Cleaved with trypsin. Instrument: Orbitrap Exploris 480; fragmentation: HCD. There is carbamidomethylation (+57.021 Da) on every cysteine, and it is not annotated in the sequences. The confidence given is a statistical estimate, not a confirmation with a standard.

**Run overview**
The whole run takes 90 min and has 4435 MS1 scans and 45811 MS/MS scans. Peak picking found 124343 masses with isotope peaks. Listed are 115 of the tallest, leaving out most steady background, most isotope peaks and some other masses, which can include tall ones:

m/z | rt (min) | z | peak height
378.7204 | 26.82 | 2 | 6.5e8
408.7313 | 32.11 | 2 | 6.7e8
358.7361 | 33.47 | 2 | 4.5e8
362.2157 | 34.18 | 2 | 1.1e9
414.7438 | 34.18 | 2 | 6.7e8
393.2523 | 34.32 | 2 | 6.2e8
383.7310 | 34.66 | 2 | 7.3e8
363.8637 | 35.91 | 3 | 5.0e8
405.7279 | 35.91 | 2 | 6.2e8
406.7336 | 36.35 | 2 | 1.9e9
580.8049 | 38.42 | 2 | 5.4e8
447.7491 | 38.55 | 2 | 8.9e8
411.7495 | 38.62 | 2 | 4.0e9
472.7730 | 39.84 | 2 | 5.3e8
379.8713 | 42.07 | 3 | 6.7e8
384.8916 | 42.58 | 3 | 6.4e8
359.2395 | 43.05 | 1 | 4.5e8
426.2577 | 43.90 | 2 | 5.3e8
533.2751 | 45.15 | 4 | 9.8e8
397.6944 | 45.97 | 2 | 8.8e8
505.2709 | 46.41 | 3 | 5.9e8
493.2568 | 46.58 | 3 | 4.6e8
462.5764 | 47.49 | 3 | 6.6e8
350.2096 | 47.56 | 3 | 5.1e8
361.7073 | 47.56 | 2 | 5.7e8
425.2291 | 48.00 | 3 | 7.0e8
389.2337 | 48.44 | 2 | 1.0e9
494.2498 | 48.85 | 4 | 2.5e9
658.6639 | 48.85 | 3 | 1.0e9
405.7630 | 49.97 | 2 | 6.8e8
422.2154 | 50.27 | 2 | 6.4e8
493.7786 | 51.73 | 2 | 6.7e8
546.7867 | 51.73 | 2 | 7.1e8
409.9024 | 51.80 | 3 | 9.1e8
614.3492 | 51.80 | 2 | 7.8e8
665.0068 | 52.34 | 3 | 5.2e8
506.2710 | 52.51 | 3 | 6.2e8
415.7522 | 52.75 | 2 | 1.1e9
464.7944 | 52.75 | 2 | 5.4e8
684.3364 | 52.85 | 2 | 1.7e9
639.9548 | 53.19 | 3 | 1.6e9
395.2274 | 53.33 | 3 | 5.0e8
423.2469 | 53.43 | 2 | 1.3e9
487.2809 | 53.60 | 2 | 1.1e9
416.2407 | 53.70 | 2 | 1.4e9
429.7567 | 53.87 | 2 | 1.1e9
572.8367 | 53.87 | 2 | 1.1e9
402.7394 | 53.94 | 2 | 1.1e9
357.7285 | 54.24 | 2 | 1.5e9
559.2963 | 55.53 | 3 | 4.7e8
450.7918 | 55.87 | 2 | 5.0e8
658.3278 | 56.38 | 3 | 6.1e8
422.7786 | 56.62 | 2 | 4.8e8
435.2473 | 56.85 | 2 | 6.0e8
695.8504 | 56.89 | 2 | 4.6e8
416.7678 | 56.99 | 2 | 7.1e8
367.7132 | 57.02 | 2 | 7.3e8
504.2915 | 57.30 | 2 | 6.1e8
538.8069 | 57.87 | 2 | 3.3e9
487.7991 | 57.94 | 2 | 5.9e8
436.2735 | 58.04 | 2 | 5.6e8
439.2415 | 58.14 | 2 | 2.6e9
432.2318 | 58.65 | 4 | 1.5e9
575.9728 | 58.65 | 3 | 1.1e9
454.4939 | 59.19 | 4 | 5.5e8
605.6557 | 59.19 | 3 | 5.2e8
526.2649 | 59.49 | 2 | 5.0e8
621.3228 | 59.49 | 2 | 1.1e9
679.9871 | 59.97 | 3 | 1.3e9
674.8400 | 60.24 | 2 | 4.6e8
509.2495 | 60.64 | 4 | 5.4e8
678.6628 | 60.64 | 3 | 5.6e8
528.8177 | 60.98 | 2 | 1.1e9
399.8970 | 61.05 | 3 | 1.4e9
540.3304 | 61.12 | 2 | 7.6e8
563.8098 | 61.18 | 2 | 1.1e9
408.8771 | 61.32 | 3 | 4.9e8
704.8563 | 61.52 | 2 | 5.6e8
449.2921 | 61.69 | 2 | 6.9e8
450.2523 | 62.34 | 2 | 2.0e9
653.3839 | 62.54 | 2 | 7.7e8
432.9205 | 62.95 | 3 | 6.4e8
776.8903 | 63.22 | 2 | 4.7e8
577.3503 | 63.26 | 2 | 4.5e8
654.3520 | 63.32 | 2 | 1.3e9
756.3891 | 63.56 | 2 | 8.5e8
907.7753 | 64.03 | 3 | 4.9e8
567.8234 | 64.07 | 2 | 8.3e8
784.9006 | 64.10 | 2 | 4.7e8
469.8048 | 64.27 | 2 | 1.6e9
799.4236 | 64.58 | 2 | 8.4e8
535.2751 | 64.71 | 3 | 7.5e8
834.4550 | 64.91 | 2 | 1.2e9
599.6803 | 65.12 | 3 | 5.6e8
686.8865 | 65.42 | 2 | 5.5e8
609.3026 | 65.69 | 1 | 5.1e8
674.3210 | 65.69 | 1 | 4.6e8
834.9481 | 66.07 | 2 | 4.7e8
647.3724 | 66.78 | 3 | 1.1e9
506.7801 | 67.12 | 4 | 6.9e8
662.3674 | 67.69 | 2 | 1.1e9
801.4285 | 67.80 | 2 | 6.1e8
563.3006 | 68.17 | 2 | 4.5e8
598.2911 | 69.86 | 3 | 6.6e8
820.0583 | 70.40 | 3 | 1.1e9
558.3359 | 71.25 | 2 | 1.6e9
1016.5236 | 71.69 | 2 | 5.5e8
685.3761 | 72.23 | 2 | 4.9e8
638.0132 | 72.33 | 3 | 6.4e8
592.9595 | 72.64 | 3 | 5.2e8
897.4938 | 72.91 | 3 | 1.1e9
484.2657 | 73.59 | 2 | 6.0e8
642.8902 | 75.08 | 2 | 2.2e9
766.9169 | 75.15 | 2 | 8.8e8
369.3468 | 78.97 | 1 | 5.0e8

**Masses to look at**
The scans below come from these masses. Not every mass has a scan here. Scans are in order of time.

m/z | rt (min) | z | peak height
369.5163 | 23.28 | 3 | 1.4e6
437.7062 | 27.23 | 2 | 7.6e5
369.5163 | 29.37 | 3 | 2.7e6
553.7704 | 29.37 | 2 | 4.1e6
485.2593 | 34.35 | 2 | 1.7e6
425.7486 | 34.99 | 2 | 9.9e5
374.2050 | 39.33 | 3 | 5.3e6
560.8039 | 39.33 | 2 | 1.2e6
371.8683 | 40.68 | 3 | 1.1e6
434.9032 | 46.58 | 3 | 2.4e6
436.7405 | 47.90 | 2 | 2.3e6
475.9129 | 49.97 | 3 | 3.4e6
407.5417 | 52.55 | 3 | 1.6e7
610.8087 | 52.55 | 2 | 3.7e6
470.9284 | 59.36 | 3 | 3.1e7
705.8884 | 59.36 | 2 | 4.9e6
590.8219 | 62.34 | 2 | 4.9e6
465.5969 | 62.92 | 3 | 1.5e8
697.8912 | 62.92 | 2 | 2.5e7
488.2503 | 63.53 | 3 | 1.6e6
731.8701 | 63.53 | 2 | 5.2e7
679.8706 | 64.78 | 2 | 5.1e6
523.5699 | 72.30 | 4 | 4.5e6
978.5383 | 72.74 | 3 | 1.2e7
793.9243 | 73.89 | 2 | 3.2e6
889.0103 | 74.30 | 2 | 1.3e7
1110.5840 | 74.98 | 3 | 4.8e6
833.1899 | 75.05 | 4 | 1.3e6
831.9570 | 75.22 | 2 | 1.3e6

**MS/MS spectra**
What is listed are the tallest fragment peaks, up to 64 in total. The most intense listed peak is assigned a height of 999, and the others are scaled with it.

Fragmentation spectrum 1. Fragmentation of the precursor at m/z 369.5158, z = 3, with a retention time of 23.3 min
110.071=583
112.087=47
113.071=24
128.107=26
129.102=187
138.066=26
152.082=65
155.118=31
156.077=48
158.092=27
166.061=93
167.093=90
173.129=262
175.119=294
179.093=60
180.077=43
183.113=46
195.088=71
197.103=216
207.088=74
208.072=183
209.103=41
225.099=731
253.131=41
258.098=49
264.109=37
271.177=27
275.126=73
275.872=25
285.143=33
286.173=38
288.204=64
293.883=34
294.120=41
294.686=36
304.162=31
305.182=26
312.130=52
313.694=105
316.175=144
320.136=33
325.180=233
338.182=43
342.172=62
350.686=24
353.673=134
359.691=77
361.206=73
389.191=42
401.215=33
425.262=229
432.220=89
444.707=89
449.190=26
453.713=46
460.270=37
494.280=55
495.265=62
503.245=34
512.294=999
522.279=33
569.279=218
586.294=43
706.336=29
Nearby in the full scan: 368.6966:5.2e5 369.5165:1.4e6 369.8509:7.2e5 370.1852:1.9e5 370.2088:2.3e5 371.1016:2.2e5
Fragment ions:
175.119 → y1 +R
304.162 → y2 +E
432.220 → y3 +Q
569.279 → y4 +H
285.143 → y4²⁺
706.336 → y5 +H
353.673 → y5²⁺
389.191 → y6²⁺ +A
453.713 → y7²⁺ +E
503.245 → y8²⁺ +V
158.092 → y1-NH3
444.707 → y7-H2O²⁺
183.113 → b2-H2O
173.129 → a2
110.071 → imm(H)
112.087 → imm(R-NH3)
Possible peptides:
- TVEAHHQER | very high

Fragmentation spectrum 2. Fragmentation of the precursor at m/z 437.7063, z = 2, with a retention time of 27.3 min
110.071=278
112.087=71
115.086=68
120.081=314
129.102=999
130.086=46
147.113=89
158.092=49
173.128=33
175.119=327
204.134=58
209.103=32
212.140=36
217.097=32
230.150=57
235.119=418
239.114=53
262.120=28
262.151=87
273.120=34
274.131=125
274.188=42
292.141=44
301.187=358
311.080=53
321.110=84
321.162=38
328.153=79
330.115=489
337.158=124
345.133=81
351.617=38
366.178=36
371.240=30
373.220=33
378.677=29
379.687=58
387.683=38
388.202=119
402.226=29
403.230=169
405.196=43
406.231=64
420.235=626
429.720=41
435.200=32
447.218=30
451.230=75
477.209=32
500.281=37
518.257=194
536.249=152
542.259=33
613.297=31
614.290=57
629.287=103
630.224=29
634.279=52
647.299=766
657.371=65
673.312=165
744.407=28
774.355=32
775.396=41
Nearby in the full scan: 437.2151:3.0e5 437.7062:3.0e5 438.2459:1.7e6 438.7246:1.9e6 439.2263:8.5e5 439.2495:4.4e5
Fragment ions:
405.196 → y3 +KEE
542.259 → y4 +H
613.297 → y5 +A
262.120 → b2 +FN
110.071 → imm(H)
120.081 → imm(F)
Possible peptides:
- FNAHKEE | low
- DMQPEVR | very low

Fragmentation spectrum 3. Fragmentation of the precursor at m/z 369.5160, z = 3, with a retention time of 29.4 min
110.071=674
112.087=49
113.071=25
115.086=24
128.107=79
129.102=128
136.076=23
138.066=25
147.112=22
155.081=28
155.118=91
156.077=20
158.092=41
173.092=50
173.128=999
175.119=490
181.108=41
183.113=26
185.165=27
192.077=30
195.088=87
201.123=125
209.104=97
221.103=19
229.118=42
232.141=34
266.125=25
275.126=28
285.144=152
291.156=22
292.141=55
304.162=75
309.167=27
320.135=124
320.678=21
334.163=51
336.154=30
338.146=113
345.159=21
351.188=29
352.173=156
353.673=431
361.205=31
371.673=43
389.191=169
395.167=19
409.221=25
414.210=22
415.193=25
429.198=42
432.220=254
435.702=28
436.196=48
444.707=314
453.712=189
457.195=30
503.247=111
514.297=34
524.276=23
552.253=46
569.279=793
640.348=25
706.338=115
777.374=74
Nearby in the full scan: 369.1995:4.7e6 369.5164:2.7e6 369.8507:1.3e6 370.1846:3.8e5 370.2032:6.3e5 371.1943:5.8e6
The same precursor as scan 1, but 6 min later. Shared peaks include that scan's y3, y4, y4²⁺, y5, y5²⁺, y6²⁺, y7²⁺ and y8²⁺.
Fragment ions:
175.119 → y1 +R
304.162 → y2 +E
432.220 → y3 +Q
569.279 → y4 +H
285.144 → y4²⁺
706.338 → y5 +H
353.673 → y5²⁺
777.374 → y6 +A
389.191 → y6²⁺
453.712 → y7²⁺ +E
503.247 → y8²⁺ +V
201.123 → b2 +TV
158.092 → y1-NH3
414.210 → y3-H2O
415.193 → y3-NH3
552.253 → y4-NH3
345.159 → y5-NH3²⁺
444.707 → y7-H2O²⁺
183.113 → b2-H2O
173.128 → a2
181.108 → int(AH-CO)
209.104 → int(AH)
229.118 → int(VE)
266.125 → int(HQ)
275.126 → int(HH)
320.135 → int(EAH-H2O)
338.146 → int(EAH)
395.167 → int(HQE)
110.071 → imm(H)
112.087 → imm(R-NH3)
Possible peptides:
- TVEAHHQER | very high

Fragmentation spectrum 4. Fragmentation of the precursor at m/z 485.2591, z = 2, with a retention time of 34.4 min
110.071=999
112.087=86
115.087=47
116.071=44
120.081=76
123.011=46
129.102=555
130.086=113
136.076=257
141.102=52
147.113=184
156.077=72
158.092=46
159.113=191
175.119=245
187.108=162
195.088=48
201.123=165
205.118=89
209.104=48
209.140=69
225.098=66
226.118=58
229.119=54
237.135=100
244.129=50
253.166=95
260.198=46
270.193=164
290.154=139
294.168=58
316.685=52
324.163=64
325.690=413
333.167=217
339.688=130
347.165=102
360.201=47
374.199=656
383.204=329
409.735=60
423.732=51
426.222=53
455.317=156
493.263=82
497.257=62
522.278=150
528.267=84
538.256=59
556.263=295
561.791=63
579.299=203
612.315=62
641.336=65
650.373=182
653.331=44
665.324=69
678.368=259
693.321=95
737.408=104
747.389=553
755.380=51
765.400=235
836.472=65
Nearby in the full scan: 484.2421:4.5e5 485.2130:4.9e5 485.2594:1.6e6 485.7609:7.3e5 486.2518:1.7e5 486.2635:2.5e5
Fragment ions:
205.118 → y2 +VS
270.193 → b2 +LR
522.278 → b4 +HD
579.299 → b5 +G
290.154 → b5²⁺
678.368 → b6 +V
339.688 → b6²⁺
765.400 → b7 +S
383.204 → b7²⁺
187.108 → y2-H2O
253.166 → b2-NH3
747.389 → b7-H2O
374.199 → b7-H2O²⁺
423.732 → b8-H2O²⁺
650.373 → a6
737.408 → a7
226.118 → int(GVS-H2O)
244.129 → int(GVS)
294.168 → int(RH)
110.071 → imm(H)
112.087 → imm(R-NH3)
Possible peptides:
- LRHDGVSVS | high

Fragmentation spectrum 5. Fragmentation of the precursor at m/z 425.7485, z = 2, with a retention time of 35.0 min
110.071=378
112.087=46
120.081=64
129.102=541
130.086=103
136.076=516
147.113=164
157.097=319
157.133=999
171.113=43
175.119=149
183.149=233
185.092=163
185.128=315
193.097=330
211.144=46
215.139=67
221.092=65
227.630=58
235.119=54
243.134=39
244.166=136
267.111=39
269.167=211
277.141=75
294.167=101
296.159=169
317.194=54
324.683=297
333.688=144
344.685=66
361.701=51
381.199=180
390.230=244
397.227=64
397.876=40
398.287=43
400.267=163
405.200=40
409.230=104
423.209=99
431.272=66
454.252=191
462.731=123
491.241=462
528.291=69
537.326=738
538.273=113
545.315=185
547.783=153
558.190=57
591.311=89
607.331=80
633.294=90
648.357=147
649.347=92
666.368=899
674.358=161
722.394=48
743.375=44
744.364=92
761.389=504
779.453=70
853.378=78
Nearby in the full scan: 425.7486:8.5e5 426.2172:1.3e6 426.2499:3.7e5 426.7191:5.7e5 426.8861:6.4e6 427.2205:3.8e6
Fragment ions:
147.113 → y1 +K
244.166 → y2 +P
400.267 → y3 +R
537.326 → y4 +H
269.167 → y4²⁺
666.368 → y5 +E
333.688 → y5²⁺
779.453 → y6 +L
390.230 → y6²⁺
185.128 → b2 +AL
607.331 → b5 +EHR
129.102 → y1-H2O
130.086 → y1-NH3
648.357 → y5-H2O
649.347 → y5-NH3
324.683 → y5-H2O²⁺
296.159 → b3-H2O
157.133 → a2
215.139 → int(LE-CO)
243.134 → int(LE)
267.111 → int(EH)
294.167 → int(HR)
405.200 → int(EHR-H2O)
423.209 → int(EHR)
110.071 → imm(H)
112.087 → imm(R-NH3)
Possible peptides:
- ALEHRPK | very high

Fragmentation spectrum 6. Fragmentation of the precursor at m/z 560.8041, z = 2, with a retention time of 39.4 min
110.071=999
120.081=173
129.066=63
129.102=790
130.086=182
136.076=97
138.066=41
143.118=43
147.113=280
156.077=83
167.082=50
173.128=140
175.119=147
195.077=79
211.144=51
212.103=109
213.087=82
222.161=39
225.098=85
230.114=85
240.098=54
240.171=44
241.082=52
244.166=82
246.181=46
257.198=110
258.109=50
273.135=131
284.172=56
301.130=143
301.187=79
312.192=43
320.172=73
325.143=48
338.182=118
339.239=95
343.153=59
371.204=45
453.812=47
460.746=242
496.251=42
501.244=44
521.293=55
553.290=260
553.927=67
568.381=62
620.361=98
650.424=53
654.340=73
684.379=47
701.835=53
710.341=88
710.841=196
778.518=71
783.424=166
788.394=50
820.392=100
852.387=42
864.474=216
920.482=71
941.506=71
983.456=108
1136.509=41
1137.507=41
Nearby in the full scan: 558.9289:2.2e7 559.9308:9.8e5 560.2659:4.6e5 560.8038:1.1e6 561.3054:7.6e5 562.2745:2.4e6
Fragment ions:
147.113 → y1 +K
246.181 → y2 +V
521.293 → y5 +SST
620.361 → y6 +V
783.424 → y7 +Y
920.482 → y8 +H
460.746 → y8²⁺
338.182 → b3 +SIH
501.244 → b4 +Y
129.102 → y1-H2O
130.086 → y1-NH3
320.172 → b3-H2O
173.128 → a2
110.071 → imm(H)
136.076 → imm(Y)
Possible peptides:
- SIHYVSSTVK | very high

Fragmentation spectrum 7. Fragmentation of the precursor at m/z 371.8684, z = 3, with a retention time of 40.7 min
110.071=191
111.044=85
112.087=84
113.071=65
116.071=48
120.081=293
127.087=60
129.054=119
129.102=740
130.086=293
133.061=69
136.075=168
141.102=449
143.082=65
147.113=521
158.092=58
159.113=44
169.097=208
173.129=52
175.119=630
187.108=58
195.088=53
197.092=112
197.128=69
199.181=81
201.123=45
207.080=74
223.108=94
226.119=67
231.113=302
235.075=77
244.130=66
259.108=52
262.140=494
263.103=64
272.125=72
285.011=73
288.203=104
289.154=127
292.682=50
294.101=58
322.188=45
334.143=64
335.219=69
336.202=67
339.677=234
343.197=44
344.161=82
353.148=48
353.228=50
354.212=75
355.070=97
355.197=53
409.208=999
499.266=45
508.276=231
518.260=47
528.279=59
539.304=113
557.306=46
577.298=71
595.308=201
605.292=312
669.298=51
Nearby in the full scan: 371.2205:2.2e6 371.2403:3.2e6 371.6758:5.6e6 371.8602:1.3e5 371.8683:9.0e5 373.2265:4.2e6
Fragment ions: none
Possible peptides: unidentified

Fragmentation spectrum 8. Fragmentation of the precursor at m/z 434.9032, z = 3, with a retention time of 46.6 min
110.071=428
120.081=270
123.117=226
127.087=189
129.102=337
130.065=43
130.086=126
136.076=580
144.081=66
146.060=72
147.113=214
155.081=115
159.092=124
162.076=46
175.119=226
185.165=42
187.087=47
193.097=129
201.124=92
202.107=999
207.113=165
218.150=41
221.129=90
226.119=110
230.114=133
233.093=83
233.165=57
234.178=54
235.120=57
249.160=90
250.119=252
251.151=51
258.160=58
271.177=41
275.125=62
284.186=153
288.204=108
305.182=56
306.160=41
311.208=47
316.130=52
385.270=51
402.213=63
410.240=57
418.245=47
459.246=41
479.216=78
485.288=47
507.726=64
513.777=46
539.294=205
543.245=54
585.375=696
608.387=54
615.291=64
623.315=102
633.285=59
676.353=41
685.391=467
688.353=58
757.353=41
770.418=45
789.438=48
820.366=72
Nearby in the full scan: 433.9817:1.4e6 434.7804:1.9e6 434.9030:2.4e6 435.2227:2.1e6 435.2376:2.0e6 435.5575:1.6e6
Fragment ions:
147.113 → y1 +K
218.150 → y2 +A
305.182 → y3 +S
539.294 → y5 +PH
676.353 → y6 +H
789.438 → y7 +L
129.102 → y1-H2O
130.086 → y1-NH3
201.124 → y2-NH3
258.160 → a2
110.071 → imm(H)
159.092 → imm(W)
Possible peptides:
- VWEVLHPHSAK | very high

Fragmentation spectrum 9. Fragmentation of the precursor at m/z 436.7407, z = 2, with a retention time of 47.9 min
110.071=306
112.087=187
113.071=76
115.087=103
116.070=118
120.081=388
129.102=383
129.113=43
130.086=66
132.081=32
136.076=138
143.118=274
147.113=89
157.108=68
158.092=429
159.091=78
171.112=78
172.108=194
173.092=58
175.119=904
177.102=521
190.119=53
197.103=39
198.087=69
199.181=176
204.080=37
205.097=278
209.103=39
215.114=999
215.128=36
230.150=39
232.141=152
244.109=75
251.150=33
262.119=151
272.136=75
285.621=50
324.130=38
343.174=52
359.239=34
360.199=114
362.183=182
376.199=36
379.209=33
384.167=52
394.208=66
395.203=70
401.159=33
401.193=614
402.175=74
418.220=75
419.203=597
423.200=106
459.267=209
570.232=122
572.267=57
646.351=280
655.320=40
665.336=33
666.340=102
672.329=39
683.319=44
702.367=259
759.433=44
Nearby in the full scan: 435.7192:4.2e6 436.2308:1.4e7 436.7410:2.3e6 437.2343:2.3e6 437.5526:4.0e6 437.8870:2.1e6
Fragment ions:
175.119 → y1 +R
232.141 → y2 +G
360.199 → y4 +AG
459.267 → y5 +V
702.367 → y7 +GW
171.112 → b2 +AV
157.108 → y1-H2O
158.092 → y1-NH3
215.114 → y2-NH3
272.136 → y3-NH3
343.174 → y4-NH3
143.118 → a2
112.087 → imm(R-NH3)
129.113 → imm(R)
159.091 → imm(W)
Possible peptides:
- AVGWVAGGR | very high

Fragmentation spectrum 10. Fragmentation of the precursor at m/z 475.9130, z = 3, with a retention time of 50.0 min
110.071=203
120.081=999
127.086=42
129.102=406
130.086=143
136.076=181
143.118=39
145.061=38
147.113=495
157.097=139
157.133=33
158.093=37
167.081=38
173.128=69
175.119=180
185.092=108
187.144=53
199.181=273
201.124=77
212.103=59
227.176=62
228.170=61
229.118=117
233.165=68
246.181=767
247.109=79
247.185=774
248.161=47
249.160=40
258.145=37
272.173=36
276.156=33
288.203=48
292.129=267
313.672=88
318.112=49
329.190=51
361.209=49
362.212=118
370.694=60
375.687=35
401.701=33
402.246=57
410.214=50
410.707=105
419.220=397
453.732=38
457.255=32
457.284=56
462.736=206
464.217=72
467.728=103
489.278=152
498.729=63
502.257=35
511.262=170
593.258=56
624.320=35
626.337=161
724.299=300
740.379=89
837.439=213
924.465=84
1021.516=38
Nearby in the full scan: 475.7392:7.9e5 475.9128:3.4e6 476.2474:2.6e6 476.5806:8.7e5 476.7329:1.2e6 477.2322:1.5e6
Fragment ions:
175.119 → y1 +R
288.203 → y2 +L
402.246 → y4 +GG
489.278 → y5 +S
626.337 → y6 +H
313.672 → y6²⁺
740.379 → y7 +N
370.694 → y7²⁺
837.439 → y8 +P
419.220 → y8²⁺
924.465 → y9 +S
462.736 → y9²⁺
1021.516 → y10 +P
511.262 → y10²⁺
145.061 → b2 +SG
292.129 → b3 +F
158.093 → y1-NH3
410.214 → y8-H2O²⁺
410.707 → y8-NH3²⁺
453.732 → y9-H2O²⁺
157.097 → int(PS-CO)
167.081 → int(PS-H2O)
185.092 → int(PS)
212.103 → int(PN)
110.071 → imm(H)
120.081 → imm(F)
Possible peptides:
- SGFIPSPNHSGGLR | very high

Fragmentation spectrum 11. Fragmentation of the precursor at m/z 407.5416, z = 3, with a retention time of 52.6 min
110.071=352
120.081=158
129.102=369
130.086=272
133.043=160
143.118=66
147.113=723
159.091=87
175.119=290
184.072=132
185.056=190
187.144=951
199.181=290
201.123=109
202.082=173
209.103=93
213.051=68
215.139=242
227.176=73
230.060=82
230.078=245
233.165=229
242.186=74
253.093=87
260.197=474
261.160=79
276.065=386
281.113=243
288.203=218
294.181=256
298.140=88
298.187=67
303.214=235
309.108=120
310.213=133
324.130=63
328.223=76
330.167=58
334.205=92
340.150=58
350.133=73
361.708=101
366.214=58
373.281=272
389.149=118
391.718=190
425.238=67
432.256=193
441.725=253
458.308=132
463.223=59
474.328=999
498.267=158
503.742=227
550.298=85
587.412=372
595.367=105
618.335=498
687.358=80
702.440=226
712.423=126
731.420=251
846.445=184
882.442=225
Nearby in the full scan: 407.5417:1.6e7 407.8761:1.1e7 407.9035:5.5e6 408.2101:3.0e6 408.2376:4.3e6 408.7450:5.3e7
Fragment ions:
175.119 → y1 +R
303.214 → y2 +K
432.256 → y3 +E
618.335 → y4 +W
731.420 → y5 +I
366.214 → y5²⁺
846.445 → y6 +D
503.742 → y7²⁺ +C
215.139 → b2 +TI
187.144 → a2
389.149 → int(ICD)
133.043 → imm(C(cam))
159.091 → imm(W)
Possible peptides:
- TICDIWEKR | very high

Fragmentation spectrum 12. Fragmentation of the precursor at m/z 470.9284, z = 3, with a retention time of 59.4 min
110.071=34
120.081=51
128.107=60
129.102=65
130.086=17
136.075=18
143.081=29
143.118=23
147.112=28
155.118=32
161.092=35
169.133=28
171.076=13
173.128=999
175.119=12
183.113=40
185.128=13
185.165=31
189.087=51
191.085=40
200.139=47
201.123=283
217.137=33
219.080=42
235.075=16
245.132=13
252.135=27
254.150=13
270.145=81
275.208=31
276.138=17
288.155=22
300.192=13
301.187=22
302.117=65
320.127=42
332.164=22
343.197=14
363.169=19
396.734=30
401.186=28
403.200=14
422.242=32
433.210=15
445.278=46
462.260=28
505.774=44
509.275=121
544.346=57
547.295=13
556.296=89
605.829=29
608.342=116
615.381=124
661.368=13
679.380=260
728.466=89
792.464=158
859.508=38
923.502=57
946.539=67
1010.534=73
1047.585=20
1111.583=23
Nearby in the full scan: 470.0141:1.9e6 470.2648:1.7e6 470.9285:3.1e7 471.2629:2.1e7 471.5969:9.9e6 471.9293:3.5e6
Fragment ions:
147.112 → y1 +K
275.208 → y2 +K
422.242 → y3 +M(+15.99)
509.275 → y4 +S
608.342 → y5 +V
679.380 → y6 +A
792.464 → y7 +L
396.734 → y7²⁺
923.502 → y8 +M
462.260 → y8²⁺
1010.534 → y9 +S
505.774 → y9²⁺
1111.583 → y10 +T
556.296 → y10²⁺
605.829 → y11²⁺ +V
201.123 → b2 +SL
300.192 → b3 +V
129.102 → y1-H2O
130.086 → y1-NH3
445.278 → y4-CH4SO
544.346 → y5-CH4SO
615.381 → y6-CH4SO
661.368 → y6-H2O
728.466 → y7-CH4SO
859.508 → y8-CH4SO
946.539 → y9-CH4SO
1047.585 → y10-CH4SO
547.295 → y10-H2O²⁺
183.113 → b2-H2O
173.128 → a2
161.092 → int(TS-CO)
171.076 → int(TS-H2O)
185.128 → int(LA)
189.087 → int(TS)
191.085 → int(SM-CO)
217.137 → int(ML-CO)
219.080 → int(SM)
235.075 → int(SM(+15.99))
245.132 → int(ML)
270.145 → int(VTS-H2O)
276.138 → int(M(+15.99)K)
288.155 → int(VTS)
302.117 → int(TSM-H2O)
320.127 → int(TSM)
332.164 → int(SML)
363.169 → int(SM(+15.99)K)
403.200 → int(SMLA)
433.210 → int(TSML)
Possible peptides:
- SLVTSMLAVSM(+15.99)KK | very high

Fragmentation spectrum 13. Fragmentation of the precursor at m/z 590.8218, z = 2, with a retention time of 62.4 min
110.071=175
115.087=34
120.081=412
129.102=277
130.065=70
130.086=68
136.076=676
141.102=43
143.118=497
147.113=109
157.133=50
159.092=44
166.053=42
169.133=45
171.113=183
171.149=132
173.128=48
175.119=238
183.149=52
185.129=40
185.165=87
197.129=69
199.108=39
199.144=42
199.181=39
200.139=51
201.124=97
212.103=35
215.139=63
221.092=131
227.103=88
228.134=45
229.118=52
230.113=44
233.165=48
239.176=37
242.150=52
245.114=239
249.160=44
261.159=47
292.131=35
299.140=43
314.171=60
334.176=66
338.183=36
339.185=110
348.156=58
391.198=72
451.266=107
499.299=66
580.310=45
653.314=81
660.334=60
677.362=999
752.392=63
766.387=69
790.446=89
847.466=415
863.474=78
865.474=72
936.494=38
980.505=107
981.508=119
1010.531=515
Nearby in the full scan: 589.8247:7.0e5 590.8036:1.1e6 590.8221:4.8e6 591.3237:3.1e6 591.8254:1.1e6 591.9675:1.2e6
Fragment ions:
175.119 → y1 +R
338.183 → y2 +Y
451.266 → y3 +L
580.310 → y4 +E
677.362 → y5 +P
339.185 → y5²⁺
790.446 → y6 +L
847.466 → y7 +G
1010.531 → y8 +Y
171.113 → b2 +AV
334.176 → b3 +Y
391.198 → b4 +G
660.334 → y5-NH3
143.118 → a2
199.108 → int(PE-CO)
221.092 → int(YG)
227.103 → int(PE)
136.076 → imm(Y)
Possible peptides:
- AVYGLPELYR | very high
Probably co-isolated: VVDLVEYVSR/2 at m/z 589.83, with b2 199.144, b3 314.171, y6 752.392, y7 865.474, y8 980.505

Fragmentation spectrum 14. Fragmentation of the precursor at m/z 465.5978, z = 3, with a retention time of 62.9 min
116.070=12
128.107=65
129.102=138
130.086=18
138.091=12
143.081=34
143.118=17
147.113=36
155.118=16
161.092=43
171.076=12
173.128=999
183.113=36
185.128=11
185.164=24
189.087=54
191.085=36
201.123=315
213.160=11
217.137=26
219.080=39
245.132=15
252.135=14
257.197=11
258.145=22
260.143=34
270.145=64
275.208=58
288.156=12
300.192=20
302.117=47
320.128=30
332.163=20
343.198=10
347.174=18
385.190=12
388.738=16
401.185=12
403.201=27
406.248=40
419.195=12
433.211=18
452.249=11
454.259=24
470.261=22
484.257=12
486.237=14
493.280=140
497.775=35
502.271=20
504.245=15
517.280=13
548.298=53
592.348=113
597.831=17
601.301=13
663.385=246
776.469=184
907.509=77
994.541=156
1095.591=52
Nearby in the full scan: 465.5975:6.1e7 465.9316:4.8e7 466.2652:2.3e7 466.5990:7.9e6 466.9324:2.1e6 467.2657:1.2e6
Compared with scan 12, the neutral mass is about 15.99 Da lighter. Shared peaks include scan 12's b2, b3, y1 and y2. Moved by the same mass: that scan's y3 to 406.248, y4 to 493.280, y5 to 592.348, y6 to 663.385, y7 to 776.469.
Fragment ions:
147.113 → y1 +K
275.208 → y2 +K
406.248 → y3 +M
493.280 → y4 +S
592.348 → y5 +V
663.385 → y6 +A
776.469 → y7 +L
388.738 → y7²⁺
907.509 → y8 +M
454.259 → y8²⁺
994.541 → y9 +S
497.775 → y9²⁺
1095.591 → y10 +T
548.298 → y10²⁺
597.831 → y11²⁺ +V
201.123 → b2 +SL
300.192 → b3 +V
129.102 → y1-H2O
130.086 → y1-NH3
257.197 → y2-H2O
183.113 → b2-H2O
470.261 → b5-H2O
601.301 → b6-H2O
173.128 → a2
161.092 → int(TS-CO)
171.076 → int(TS-H2O)
185.128 → int(LA)
185.164 → int(LV-CO)
189.087 → int(TS)
191.085 → int(SM-CO)
213.160 → int(LV)
217.137 → int(ML-CO)
219.080 → int(SM)
245.132 → int(ML)
258.145 → int(AVS)
260.143 → int(MK)
270.145 → int(VTS-H2O)
288.156 → int(VTS)
302.117 → int(TSM-H2O)
320.128 → int(TSM)
332.163 → int(SML)
347.174 → int(SMK)
403.201 → int(SMLA)
419.195 → int(VTSM)
433.211 → int(TSML)
Possible peptides:
- SLVTSMLAVSMKK | very high

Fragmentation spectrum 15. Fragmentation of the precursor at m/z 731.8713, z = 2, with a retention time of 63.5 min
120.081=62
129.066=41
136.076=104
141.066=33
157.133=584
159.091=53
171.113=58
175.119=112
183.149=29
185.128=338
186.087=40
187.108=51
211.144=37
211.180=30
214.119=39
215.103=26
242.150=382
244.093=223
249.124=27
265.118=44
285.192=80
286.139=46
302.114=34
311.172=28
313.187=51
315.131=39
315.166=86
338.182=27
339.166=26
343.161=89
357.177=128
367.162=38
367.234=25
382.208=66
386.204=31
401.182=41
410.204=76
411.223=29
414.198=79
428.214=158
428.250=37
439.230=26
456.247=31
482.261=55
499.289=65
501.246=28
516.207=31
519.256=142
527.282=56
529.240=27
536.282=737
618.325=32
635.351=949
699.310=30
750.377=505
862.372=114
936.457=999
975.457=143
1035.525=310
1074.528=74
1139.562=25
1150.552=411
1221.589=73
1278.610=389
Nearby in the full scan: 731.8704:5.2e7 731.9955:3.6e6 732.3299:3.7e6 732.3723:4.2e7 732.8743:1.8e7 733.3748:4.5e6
Fragment ions:
175.119 → y1 +R
338.182 → y2 +Y
439.230 → y3 +T
536.282 → y4 +P
635.351 → y5 +V
750.377 → y6 +D
936.457 → y7 +W
1035.525 → y8 +V
1150.552 → y9 +D
1221.589 → y10 +A
1278.610 → y11 +G
185.128 → b2 +AL
242.150 → b3 +G
313.187 → b4 +A
428.214 → b5 +D
527.282 → b6 +V
519.256 → y4-NH3
618.325 → y5-NH3
410.204 → b5-H2O
157.133 → a2
285.192 → a4
499.289 → a6
129.066 → int(GA)
171.113 → int(LG)
187.108 → int(DV-CO)
215.103 → int(DV)
244.093 → int(GAD)
265.118 → int(TY)
286.139 → int(ADV)
302.114 → int(WD)
343.161 → int(GADV)
357.177 → int(LGAD)
401.182 → int(DVW)
516.207 → int(DVWD)
136.076 → imm(Y)
159.091 → imm(W)
Possible peptides:
- ALGADVWDVPTYR | very high

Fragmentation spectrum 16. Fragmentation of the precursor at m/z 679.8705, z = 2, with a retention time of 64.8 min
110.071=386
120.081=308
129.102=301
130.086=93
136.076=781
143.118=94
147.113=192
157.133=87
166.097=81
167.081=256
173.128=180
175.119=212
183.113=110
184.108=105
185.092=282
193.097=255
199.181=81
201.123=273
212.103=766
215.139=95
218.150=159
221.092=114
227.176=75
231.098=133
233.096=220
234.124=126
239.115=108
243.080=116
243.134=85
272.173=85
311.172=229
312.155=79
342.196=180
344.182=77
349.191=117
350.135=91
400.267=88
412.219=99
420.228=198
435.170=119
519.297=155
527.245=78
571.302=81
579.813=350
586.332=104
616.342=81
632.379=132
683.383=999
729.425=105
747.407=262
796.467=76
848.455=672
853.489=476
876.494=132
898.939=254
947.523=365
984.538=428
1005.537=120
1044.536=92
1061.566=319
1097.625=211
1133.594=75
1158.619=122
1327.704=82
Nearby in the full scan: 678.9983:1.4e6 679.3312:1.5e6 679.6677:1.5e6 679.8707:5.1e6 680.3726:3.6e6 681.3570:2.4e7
Fragment ions:
147.113 → y1 +K
218.150 → y2 +A
349.191 → y3 +M
420.228 → y4 +A
519.297 → y5 +V
632.379 → y6 +I
747.407 → y7 +D
848.455 → y8 +T
947.523 → y9 +V
1061.566 → y10 +N
1158.619 → y11 +P
579.813 → y11²⁺
201.123 → b2 +LS
412.219 → b4 +PN
129.102 → y1-H2O
130.086 → y1-NH3
1044.536 → y10-NH3
571.302 → y11-NH3²⁺
183.113 → b2-H2O
173.128 → a2
311.172 → int(PNV)
527.245 → int(PNVTD)
Possible peptides:
- LSPNVTDIVAMAK | very high

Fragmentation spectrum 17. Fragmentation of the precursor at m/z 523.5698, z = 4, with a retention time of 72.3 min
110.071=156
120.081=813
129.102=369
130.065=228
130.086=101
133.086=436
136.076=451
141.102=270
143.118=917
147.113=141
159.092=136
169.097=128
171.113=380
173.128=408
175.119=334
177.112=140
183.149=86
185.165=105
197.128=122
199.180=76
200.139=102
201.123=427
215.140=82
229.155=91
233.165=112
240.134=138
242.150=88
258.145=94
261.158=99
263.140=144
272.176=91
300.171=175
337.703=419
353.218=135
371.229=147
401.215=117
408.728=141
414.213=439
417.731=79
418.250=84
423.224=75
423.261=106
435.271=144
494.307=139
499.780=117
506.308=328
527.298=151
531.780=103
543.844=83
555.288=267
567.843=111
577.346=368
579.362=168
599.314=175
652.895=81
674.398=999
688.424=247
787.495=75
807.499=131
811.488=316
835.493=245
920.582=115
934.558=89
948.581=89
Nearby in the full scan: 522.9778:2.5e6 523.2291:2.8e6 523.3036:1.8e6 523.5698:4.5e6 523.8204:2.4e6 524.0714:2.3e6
Fragment ions:
175.119 → y1 +R
435.271 → y3 +FL
506.308 → y4 +A
577.346 → y5 +A
674.398 → y6 +P
337.703 → y6²⁺
934.558 → y8 +FI
811.488 → y14²⁺
171.113 → b2 +AV
258.145 → b3 +S
371.229 → b4 +L
543.844 → b10²⁺
579.362 → b11²⁺ +A
652.895 → b12²⁺ +F
240.134 → b3-H2O
353.218 → b4-H2O
143.118 → a2
141.102 → int(PA-CO)
169.097 → int(PA)
173.128 → int(SL-CO)
197.128 → int(VP)
201.123 → int(SL)
233.165 → int(FI-CO)
261.158 → int(FI)
688.424 → int(PIRHLA)
110.071 → imm(H)
120.081 → imm(F)
Possible peptides:
- AVSLVPIRHLAFIPAAFLR | very high

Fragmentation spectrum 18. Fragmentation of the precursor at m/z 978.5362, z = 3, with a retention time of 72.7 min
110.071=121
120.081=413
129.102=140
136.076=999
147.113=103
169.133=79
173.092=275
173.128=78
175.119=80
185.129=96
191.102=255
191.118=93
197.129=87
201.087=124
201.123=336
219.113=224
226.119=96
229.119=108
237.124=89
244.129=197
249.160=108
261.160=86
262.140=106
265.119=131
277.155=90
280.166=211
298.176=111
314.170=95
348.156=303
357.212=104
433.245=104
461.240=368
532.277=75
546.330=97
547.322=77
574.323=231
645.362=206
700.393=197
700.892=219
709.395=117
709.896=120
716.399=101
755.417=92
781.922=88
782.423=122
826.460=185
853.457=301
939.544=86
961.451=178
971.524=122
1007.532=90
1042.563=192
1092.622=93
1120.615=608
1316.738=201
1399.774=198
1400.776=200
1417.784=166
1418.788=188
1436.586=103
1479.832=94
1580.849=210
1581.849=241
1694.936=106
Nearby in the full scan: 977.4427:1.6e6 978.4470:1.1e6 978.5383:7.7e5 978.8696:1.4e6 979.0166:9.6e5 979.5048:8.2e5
Fragment ions:
175.119 → y1 +R
971.524 → y9
1042.563 → y10 +A
1479.832 → y14
1580.849 → y15 +T
277.155 → b5²⁺
755.417 → y7-NH3
781.922 → y15-H2O²⁺
782.423 → y15-NH3²⁺
120.081 → imm(F)
1581.849 → y15 M+1
Possible peptides:
- ERPIGAIVQFGGQTPLNIAAQLQEAGVR | low

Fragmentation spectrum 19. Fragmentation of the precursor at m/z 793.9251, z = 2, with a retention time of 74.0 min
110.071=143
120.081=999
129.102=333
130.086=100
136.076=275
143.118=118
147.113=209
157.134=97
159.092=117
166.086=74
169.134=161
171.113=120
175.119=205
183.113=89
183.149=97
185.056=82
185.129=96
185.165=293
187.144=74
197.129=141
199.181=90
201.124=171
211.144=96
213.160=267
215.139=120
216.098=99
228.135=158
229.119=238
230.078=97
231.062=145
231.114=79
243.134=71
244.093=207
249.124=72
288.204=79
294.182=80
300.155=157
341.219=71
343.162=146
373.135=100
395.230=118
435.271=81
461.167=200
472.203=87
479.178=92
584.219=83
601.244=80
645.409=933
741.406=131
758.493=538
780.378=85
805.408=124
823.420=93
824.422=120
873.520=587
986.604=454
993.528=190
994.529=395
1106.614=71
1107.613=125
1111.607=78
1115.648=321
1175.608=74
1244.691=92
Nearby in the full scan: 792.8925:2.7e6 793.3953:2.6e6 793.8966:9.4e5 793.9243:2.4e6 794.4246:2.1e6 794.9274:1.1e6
Fragment ions:
175.119 → y1 +R
288.204 → y2 +L
435.271 → y3 +F
645.409 → y5 +PI
758.493 → y6 +I
873.520 → y7 +D
986.604 → y8 +L
1115.648 → y9 +E
1244.691 → y10 +E
229.119 → b2 +LD
343.162 → b3 +N
472.203 → b4 +E
601.244 → b5 +E
584.219 → b5-NH3
201.124 → a2
183.149 → int(IP-CO)
211.144 → int(IP)
215.139 → int(EL-CO)
216.098 → int(NE-CO)
230.078 → int(DN)
243.134 → int(EL)
244.093 → int(NE)
373.135 → int(NEE)
120.081 → imm(F)
Possible peptides:
- LDNEELDIPIFLR | very high

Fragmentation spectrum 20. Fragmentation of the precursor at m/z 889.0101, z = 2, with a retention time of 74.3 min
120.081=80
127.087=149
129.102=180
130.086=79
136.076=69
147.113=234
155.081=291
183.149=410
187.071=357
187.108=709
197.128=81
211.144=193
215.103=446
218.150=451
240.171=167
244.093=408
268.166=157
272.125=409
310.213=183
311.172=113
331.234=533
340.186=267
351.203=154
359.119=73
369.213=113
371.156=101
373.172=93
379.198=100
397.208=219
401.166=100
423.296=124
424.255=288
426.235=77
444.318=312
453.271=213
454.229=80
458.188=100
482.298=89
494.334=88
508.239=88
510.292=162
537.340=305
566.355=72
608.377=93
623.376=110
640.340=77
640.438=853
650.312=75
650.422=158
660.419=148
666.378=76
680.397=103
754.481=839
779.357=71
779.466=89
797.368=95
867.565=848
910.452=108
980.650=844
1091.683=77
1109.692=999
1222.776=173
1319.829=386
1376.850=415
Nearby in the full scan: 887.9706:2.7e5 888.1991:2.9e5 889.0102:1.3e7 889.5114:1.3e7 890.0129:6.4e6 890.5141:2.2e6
Fragment ions:
147.113 → y1 +K
218.150 → y2 +A
331.234 → y3 +I
444.318 → y4 +I
640.438 → y6 +PV
754.481 → y7 +N
867.565 → y8 +I
980.650 → y9 +L
1109.692 → y10 +E
1222.776 → y11 +L
1319.829 → y12 +P
660.419 → y12²⁺
1376.850 → y13 +G
215.103 → b2 +DV
272.125 → b3 +G
401.166 → b4 +E
458.188 → b5 +G
797.368 → b8 +PLE
910.452 → b9 +L
129.102 → y1-H2O
130.086 → y1-NH3
1091.683 → y10-H2O
650.312 → b7-H2O
779.357 → b8-H2O
187.108 → a2
373.172 → a4
127.087 → int(GP-CO)
155.081 → int(GP)
183.149 → int(PL-CO)
187.071 → int(GE)
197.128 → int(PV)
211.144 → int(PL)
244.093 → int(GEG)
268.166 → int(GPL)
310.213 → int(PVI)
311.172 → int(NPV)
340.186 → int(PLE)
397.208 → int(EGPL)
423.296 → int(PVII)
424.255 → int(INPV)
453.271 → int(PLEL)
494.334 → int(PVIIA)
566.355 → int(PLELI)
680.397 → int(PLELIN)
Possible peptides:
- DVGEGPLELINPVIIAK | low
- DVGEGPIELINPVIIAK | low

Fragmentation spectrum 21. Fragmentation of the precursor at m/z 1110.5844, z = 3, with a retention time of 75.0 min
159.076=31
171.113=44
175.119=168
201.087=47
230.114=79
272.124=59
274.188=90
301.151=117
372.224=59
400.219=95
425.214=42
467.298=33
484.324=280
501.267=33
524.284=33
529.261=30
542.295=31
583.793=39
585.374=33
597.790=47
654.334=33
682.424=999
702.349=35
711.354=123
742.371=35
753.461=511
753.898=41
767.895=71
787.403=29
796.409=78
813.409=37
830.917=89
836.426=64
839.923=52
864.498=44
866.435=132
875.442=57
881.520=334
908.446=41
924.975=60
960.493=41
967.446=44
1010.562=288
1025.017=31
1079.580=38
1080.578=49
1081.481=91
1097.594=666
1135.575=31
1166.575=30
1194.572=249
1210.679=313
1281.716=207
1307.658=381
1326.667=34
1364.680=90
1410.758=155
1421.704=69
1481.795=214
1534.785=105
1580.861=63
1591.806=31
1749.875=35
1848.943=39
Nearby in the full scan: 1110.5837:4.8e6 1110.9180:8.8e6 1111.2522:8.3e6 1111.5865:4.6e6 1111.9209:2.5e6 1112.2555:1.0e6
Fragment ions:
175.119 → y1 +R
274.188 → y2 +V
484.324 → y4 +PL
585.374 → y5 +T
682.424 → y6 +P
753.461 → y7 +A
881.520 → y8 +Q
1010.562 → y9 +E
1097.594 → y10 +S
1210.679 → y11 +L
1281.716 → y12 +A
1410.758 → y13 +E
1481.795 → y14 +A
1580.861 → y15 +V
159.076 → b2 +TG
230.114 → b3 +A
301.151 → b4 +A
400.219 → b5 +V
501.267 → b6 +T
967.446 → b10
1081.481 → b11 +N
1194.572 → b12 +I
597.790 → b12²⁺
1307.658 → b13 +I
654.334 → b13²⁺
1364.680 → b14 +G
1421.704 → b15 +G
711.354 → b15²⁺
1534.785 → b16 +L
767.895 → b16²⁺
1591.806 → b17 +G
796.409 → b17²⁺
839.923 → b18²⁺ +S
1749.875 → b19 +A
875.442 → b19²⁺
1848.943 → b20 +V
924.975 → b20²⁺
960.493 → b21²⁺ +A
1025.017 → b22²⁺ +E
467.298 → y4-NH3
864.498 → y8-NH3
1079.580 → y10-H2O
1080.578 → y10-NH3
702.349 → b15-H2O²⁺
787.403 → b17-H2O²⁺
830.917 → b18-H2O²⁺
866.435 → b19-H2O²⁺
372.224 → a5
1166.575 → a12
171.113 → int(AV)
201.087 → int(AE)
272.124 → int(AEA)
Possible peptides:
- TGAAVTAEEHNIIGGLGSAVAEALSEQAPTPLVR | very high

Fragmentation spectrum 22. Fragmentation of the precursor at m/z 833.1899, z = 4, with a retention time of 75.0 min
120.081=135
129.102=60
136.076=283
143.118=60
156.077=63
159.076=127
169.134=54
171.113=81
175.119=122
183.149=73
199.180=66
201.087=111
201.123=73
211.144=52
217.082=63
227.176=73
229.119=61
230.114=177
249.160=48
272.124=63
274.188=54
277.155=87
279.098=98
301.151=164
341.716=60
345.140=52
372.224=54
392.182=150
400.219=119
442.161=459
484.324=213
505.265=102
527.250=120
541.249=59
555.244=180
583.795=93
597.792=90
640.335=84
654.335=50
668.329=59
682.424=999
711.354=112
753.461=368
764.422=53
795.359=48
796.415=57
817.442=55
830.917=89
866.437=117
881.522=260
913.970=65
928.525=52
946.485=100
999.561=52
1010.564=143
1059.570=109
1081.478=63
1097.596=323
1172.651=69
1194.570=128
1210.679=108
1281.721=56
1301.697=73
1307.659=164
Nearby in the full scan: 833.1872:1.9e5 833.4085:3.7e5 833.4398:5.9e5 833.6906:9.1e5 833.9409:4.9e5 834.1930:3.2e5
Same neutral mass as scan 21, in a different charge state and at about the same time. Shared peaks include that scan's y4, y6, y7, y8, y9, y10, y11 and y12.
Fragment ions:
175.119 → y1 +R
274.188 → y2 +V
484.324 → y4 +PL
682.424 → y6 +PT
341.716 → y6²⁺
753.461 → y7 +A
881.522 → y8 +Q
1010.564 → y9 +E
1097.596 → y10 +S
1210.679 → y11 +L
1281.721 → y12 +A
159.076 → b2 +TG
230.114 → b3 +A
301.151 → b4 +A
400.219 → b5 +V
541.249 → b11²⁺
1194.570 → b12 +I
597.792 → b12²⁺
1307.659 → b13 +I
654.335 → b13²⁺
711.354 → b15²⁺ +GG
796.415 → b17²⁺ +LG
817.442 → y16-H2O²⁺
830.917 → b18-H2O²⁺
866.437 → b19-H2O²⁺
372.224 → a5
143.118 → int(AV-CO)
171.113 → int(AV)
183.149 → int(PL-CO)
199.180 → int(II-CO)
201.087 → int(AE)
201.123 → int(VT)
211.144 → int(PL)
217.082 → int(SE)
227.176 → int(II)
272.124 → int(AEA)
345.140 → int(SEQ)
Possible peptides:
- TGAAVTAEEHNIIGGLGSAVAEALSEQAPTPLVR | very high

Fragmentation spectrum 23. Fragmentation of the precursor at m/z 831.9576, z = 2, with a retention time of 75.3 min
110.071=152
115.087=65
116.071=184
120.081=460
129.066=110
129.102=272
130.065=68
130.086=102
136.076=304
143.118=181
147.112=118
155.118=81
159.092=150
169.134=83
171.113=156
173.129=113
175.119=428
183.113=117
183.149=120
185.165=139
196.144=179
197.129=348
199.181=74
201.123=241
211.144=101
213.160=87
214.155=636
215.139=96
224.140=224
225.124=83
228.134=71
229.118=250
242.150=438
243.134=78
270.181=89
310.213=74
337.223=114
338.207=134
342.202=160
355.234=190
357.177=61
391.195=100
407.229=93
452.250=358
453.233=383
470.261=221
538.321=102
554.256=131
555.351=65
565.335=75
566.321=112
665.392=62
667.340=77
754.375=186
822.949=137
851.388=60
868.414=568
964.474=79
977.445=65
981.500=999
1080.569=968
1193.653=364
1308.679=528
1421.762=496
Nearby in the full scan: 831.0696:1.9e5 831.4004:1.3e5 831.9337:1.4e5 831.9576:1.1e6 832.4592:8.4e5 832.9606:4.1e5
Fragment ions:
175.119 → y1 +R
391.195 → y3 +TD
554.256 → y4 +Y
667.340 → y5 +L
754.375 → y6 +S
868.414 → y7 +N
981.500 → y8 +I
1080.569 → y9 +V
1193.653 → y10 +I
1308.679 → y11 +D
1421.762 → y12 +L
242.150 → b2 +QL
355.234 → b3 +L
470.261 → b4 +D
851.388 → y7-NH3
964.474 → y8-NH3
224.140 → b2-H2O
225.124 → b2-NH3
337.223 → b3-H2O
338.207 → b3-NH3
452.250 → b4-H2O
453.233 → b4-NH3
565.335 → b5-H2O
566.321 → b5-NH3
665.392 → b6-NH3
214.155 → a2
822.949 → parent-H2O²⁺
173.129 → int(SL-CO)
183.113 → int(SL-H2O)
185.165 → int(IV-CO)
201.123 → int(SL)
213.160 → int(IV)
228.134 → int(IN)
229.118 → int(LD)
342.202 → int(LLD)
136.076 → imm(Y)
Possible peptides:
- QLLDIVINSLYTDR | very high

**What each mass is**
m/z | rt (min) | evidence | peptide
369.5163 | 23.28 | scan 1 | TVEAHHQER
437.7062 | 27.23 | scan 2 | FNAHKEE (only a guess)
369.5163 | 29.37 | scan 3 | TVEAHHQER
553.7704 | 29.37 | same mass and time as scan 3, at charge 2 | TVEAHHQER
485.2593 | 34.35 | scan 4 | LRHDGVSVS
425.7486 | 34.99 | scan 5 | ALEHRPK
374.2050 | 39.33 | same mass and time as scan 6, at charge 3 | SIHYVSSTVK
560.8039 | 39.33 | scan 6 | SIHYVSSTVK
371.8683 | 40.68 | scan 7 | not assigned
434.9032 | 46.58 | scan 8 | VWEVLHPHSAK
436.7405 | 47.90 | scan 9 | AVGWVAGGR
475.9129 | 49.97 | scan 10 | SGFIPSPNHSGGLR
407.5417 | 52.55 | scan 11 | TICDIWEKR
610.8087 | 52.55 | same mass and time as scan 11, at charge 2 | TICDIWEKR
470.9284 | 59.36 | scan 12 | SLVTSMLAVSM(+15.99)KK
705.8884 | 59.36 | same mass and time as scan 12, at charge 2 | SLVTSMLAVSM(+15.99)KK
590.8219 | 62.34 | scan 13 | AVYGLPELYR
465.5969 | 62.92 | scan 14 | SLVTSMLAVSMKK
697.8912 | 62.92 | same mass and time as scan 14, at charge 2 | SLVTSMLAVSMKK
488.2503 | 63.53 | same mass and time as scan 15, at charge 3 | ALGADVWDVPTYR
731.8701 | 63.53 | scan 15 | ALGADVWDVPTYR
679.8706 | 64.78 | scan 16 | LSPNVTDIVAMAK
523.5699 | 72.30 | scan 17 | AVSLVPIRHLAFIPAAFLR
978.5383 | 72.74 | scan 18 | ERPIGAIVQFGGQTPLNIAAQLQEAGVR (uncertain)
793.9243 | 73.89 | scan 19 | LDNEELDIPIFLR
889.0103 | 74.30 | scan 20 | DVGEGPLELINPVIIAK (I or L uncertain)
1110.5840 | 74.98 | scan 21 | TGAAVTAEEHNIIGGLGSAVAEALSEQAPTPLVR
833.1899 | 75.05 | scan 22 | TGAAVTAEEHNIIGGLGSAVAEALSEQAPTPLVR
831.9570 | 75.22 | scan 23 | QLLDIVINSLYTDR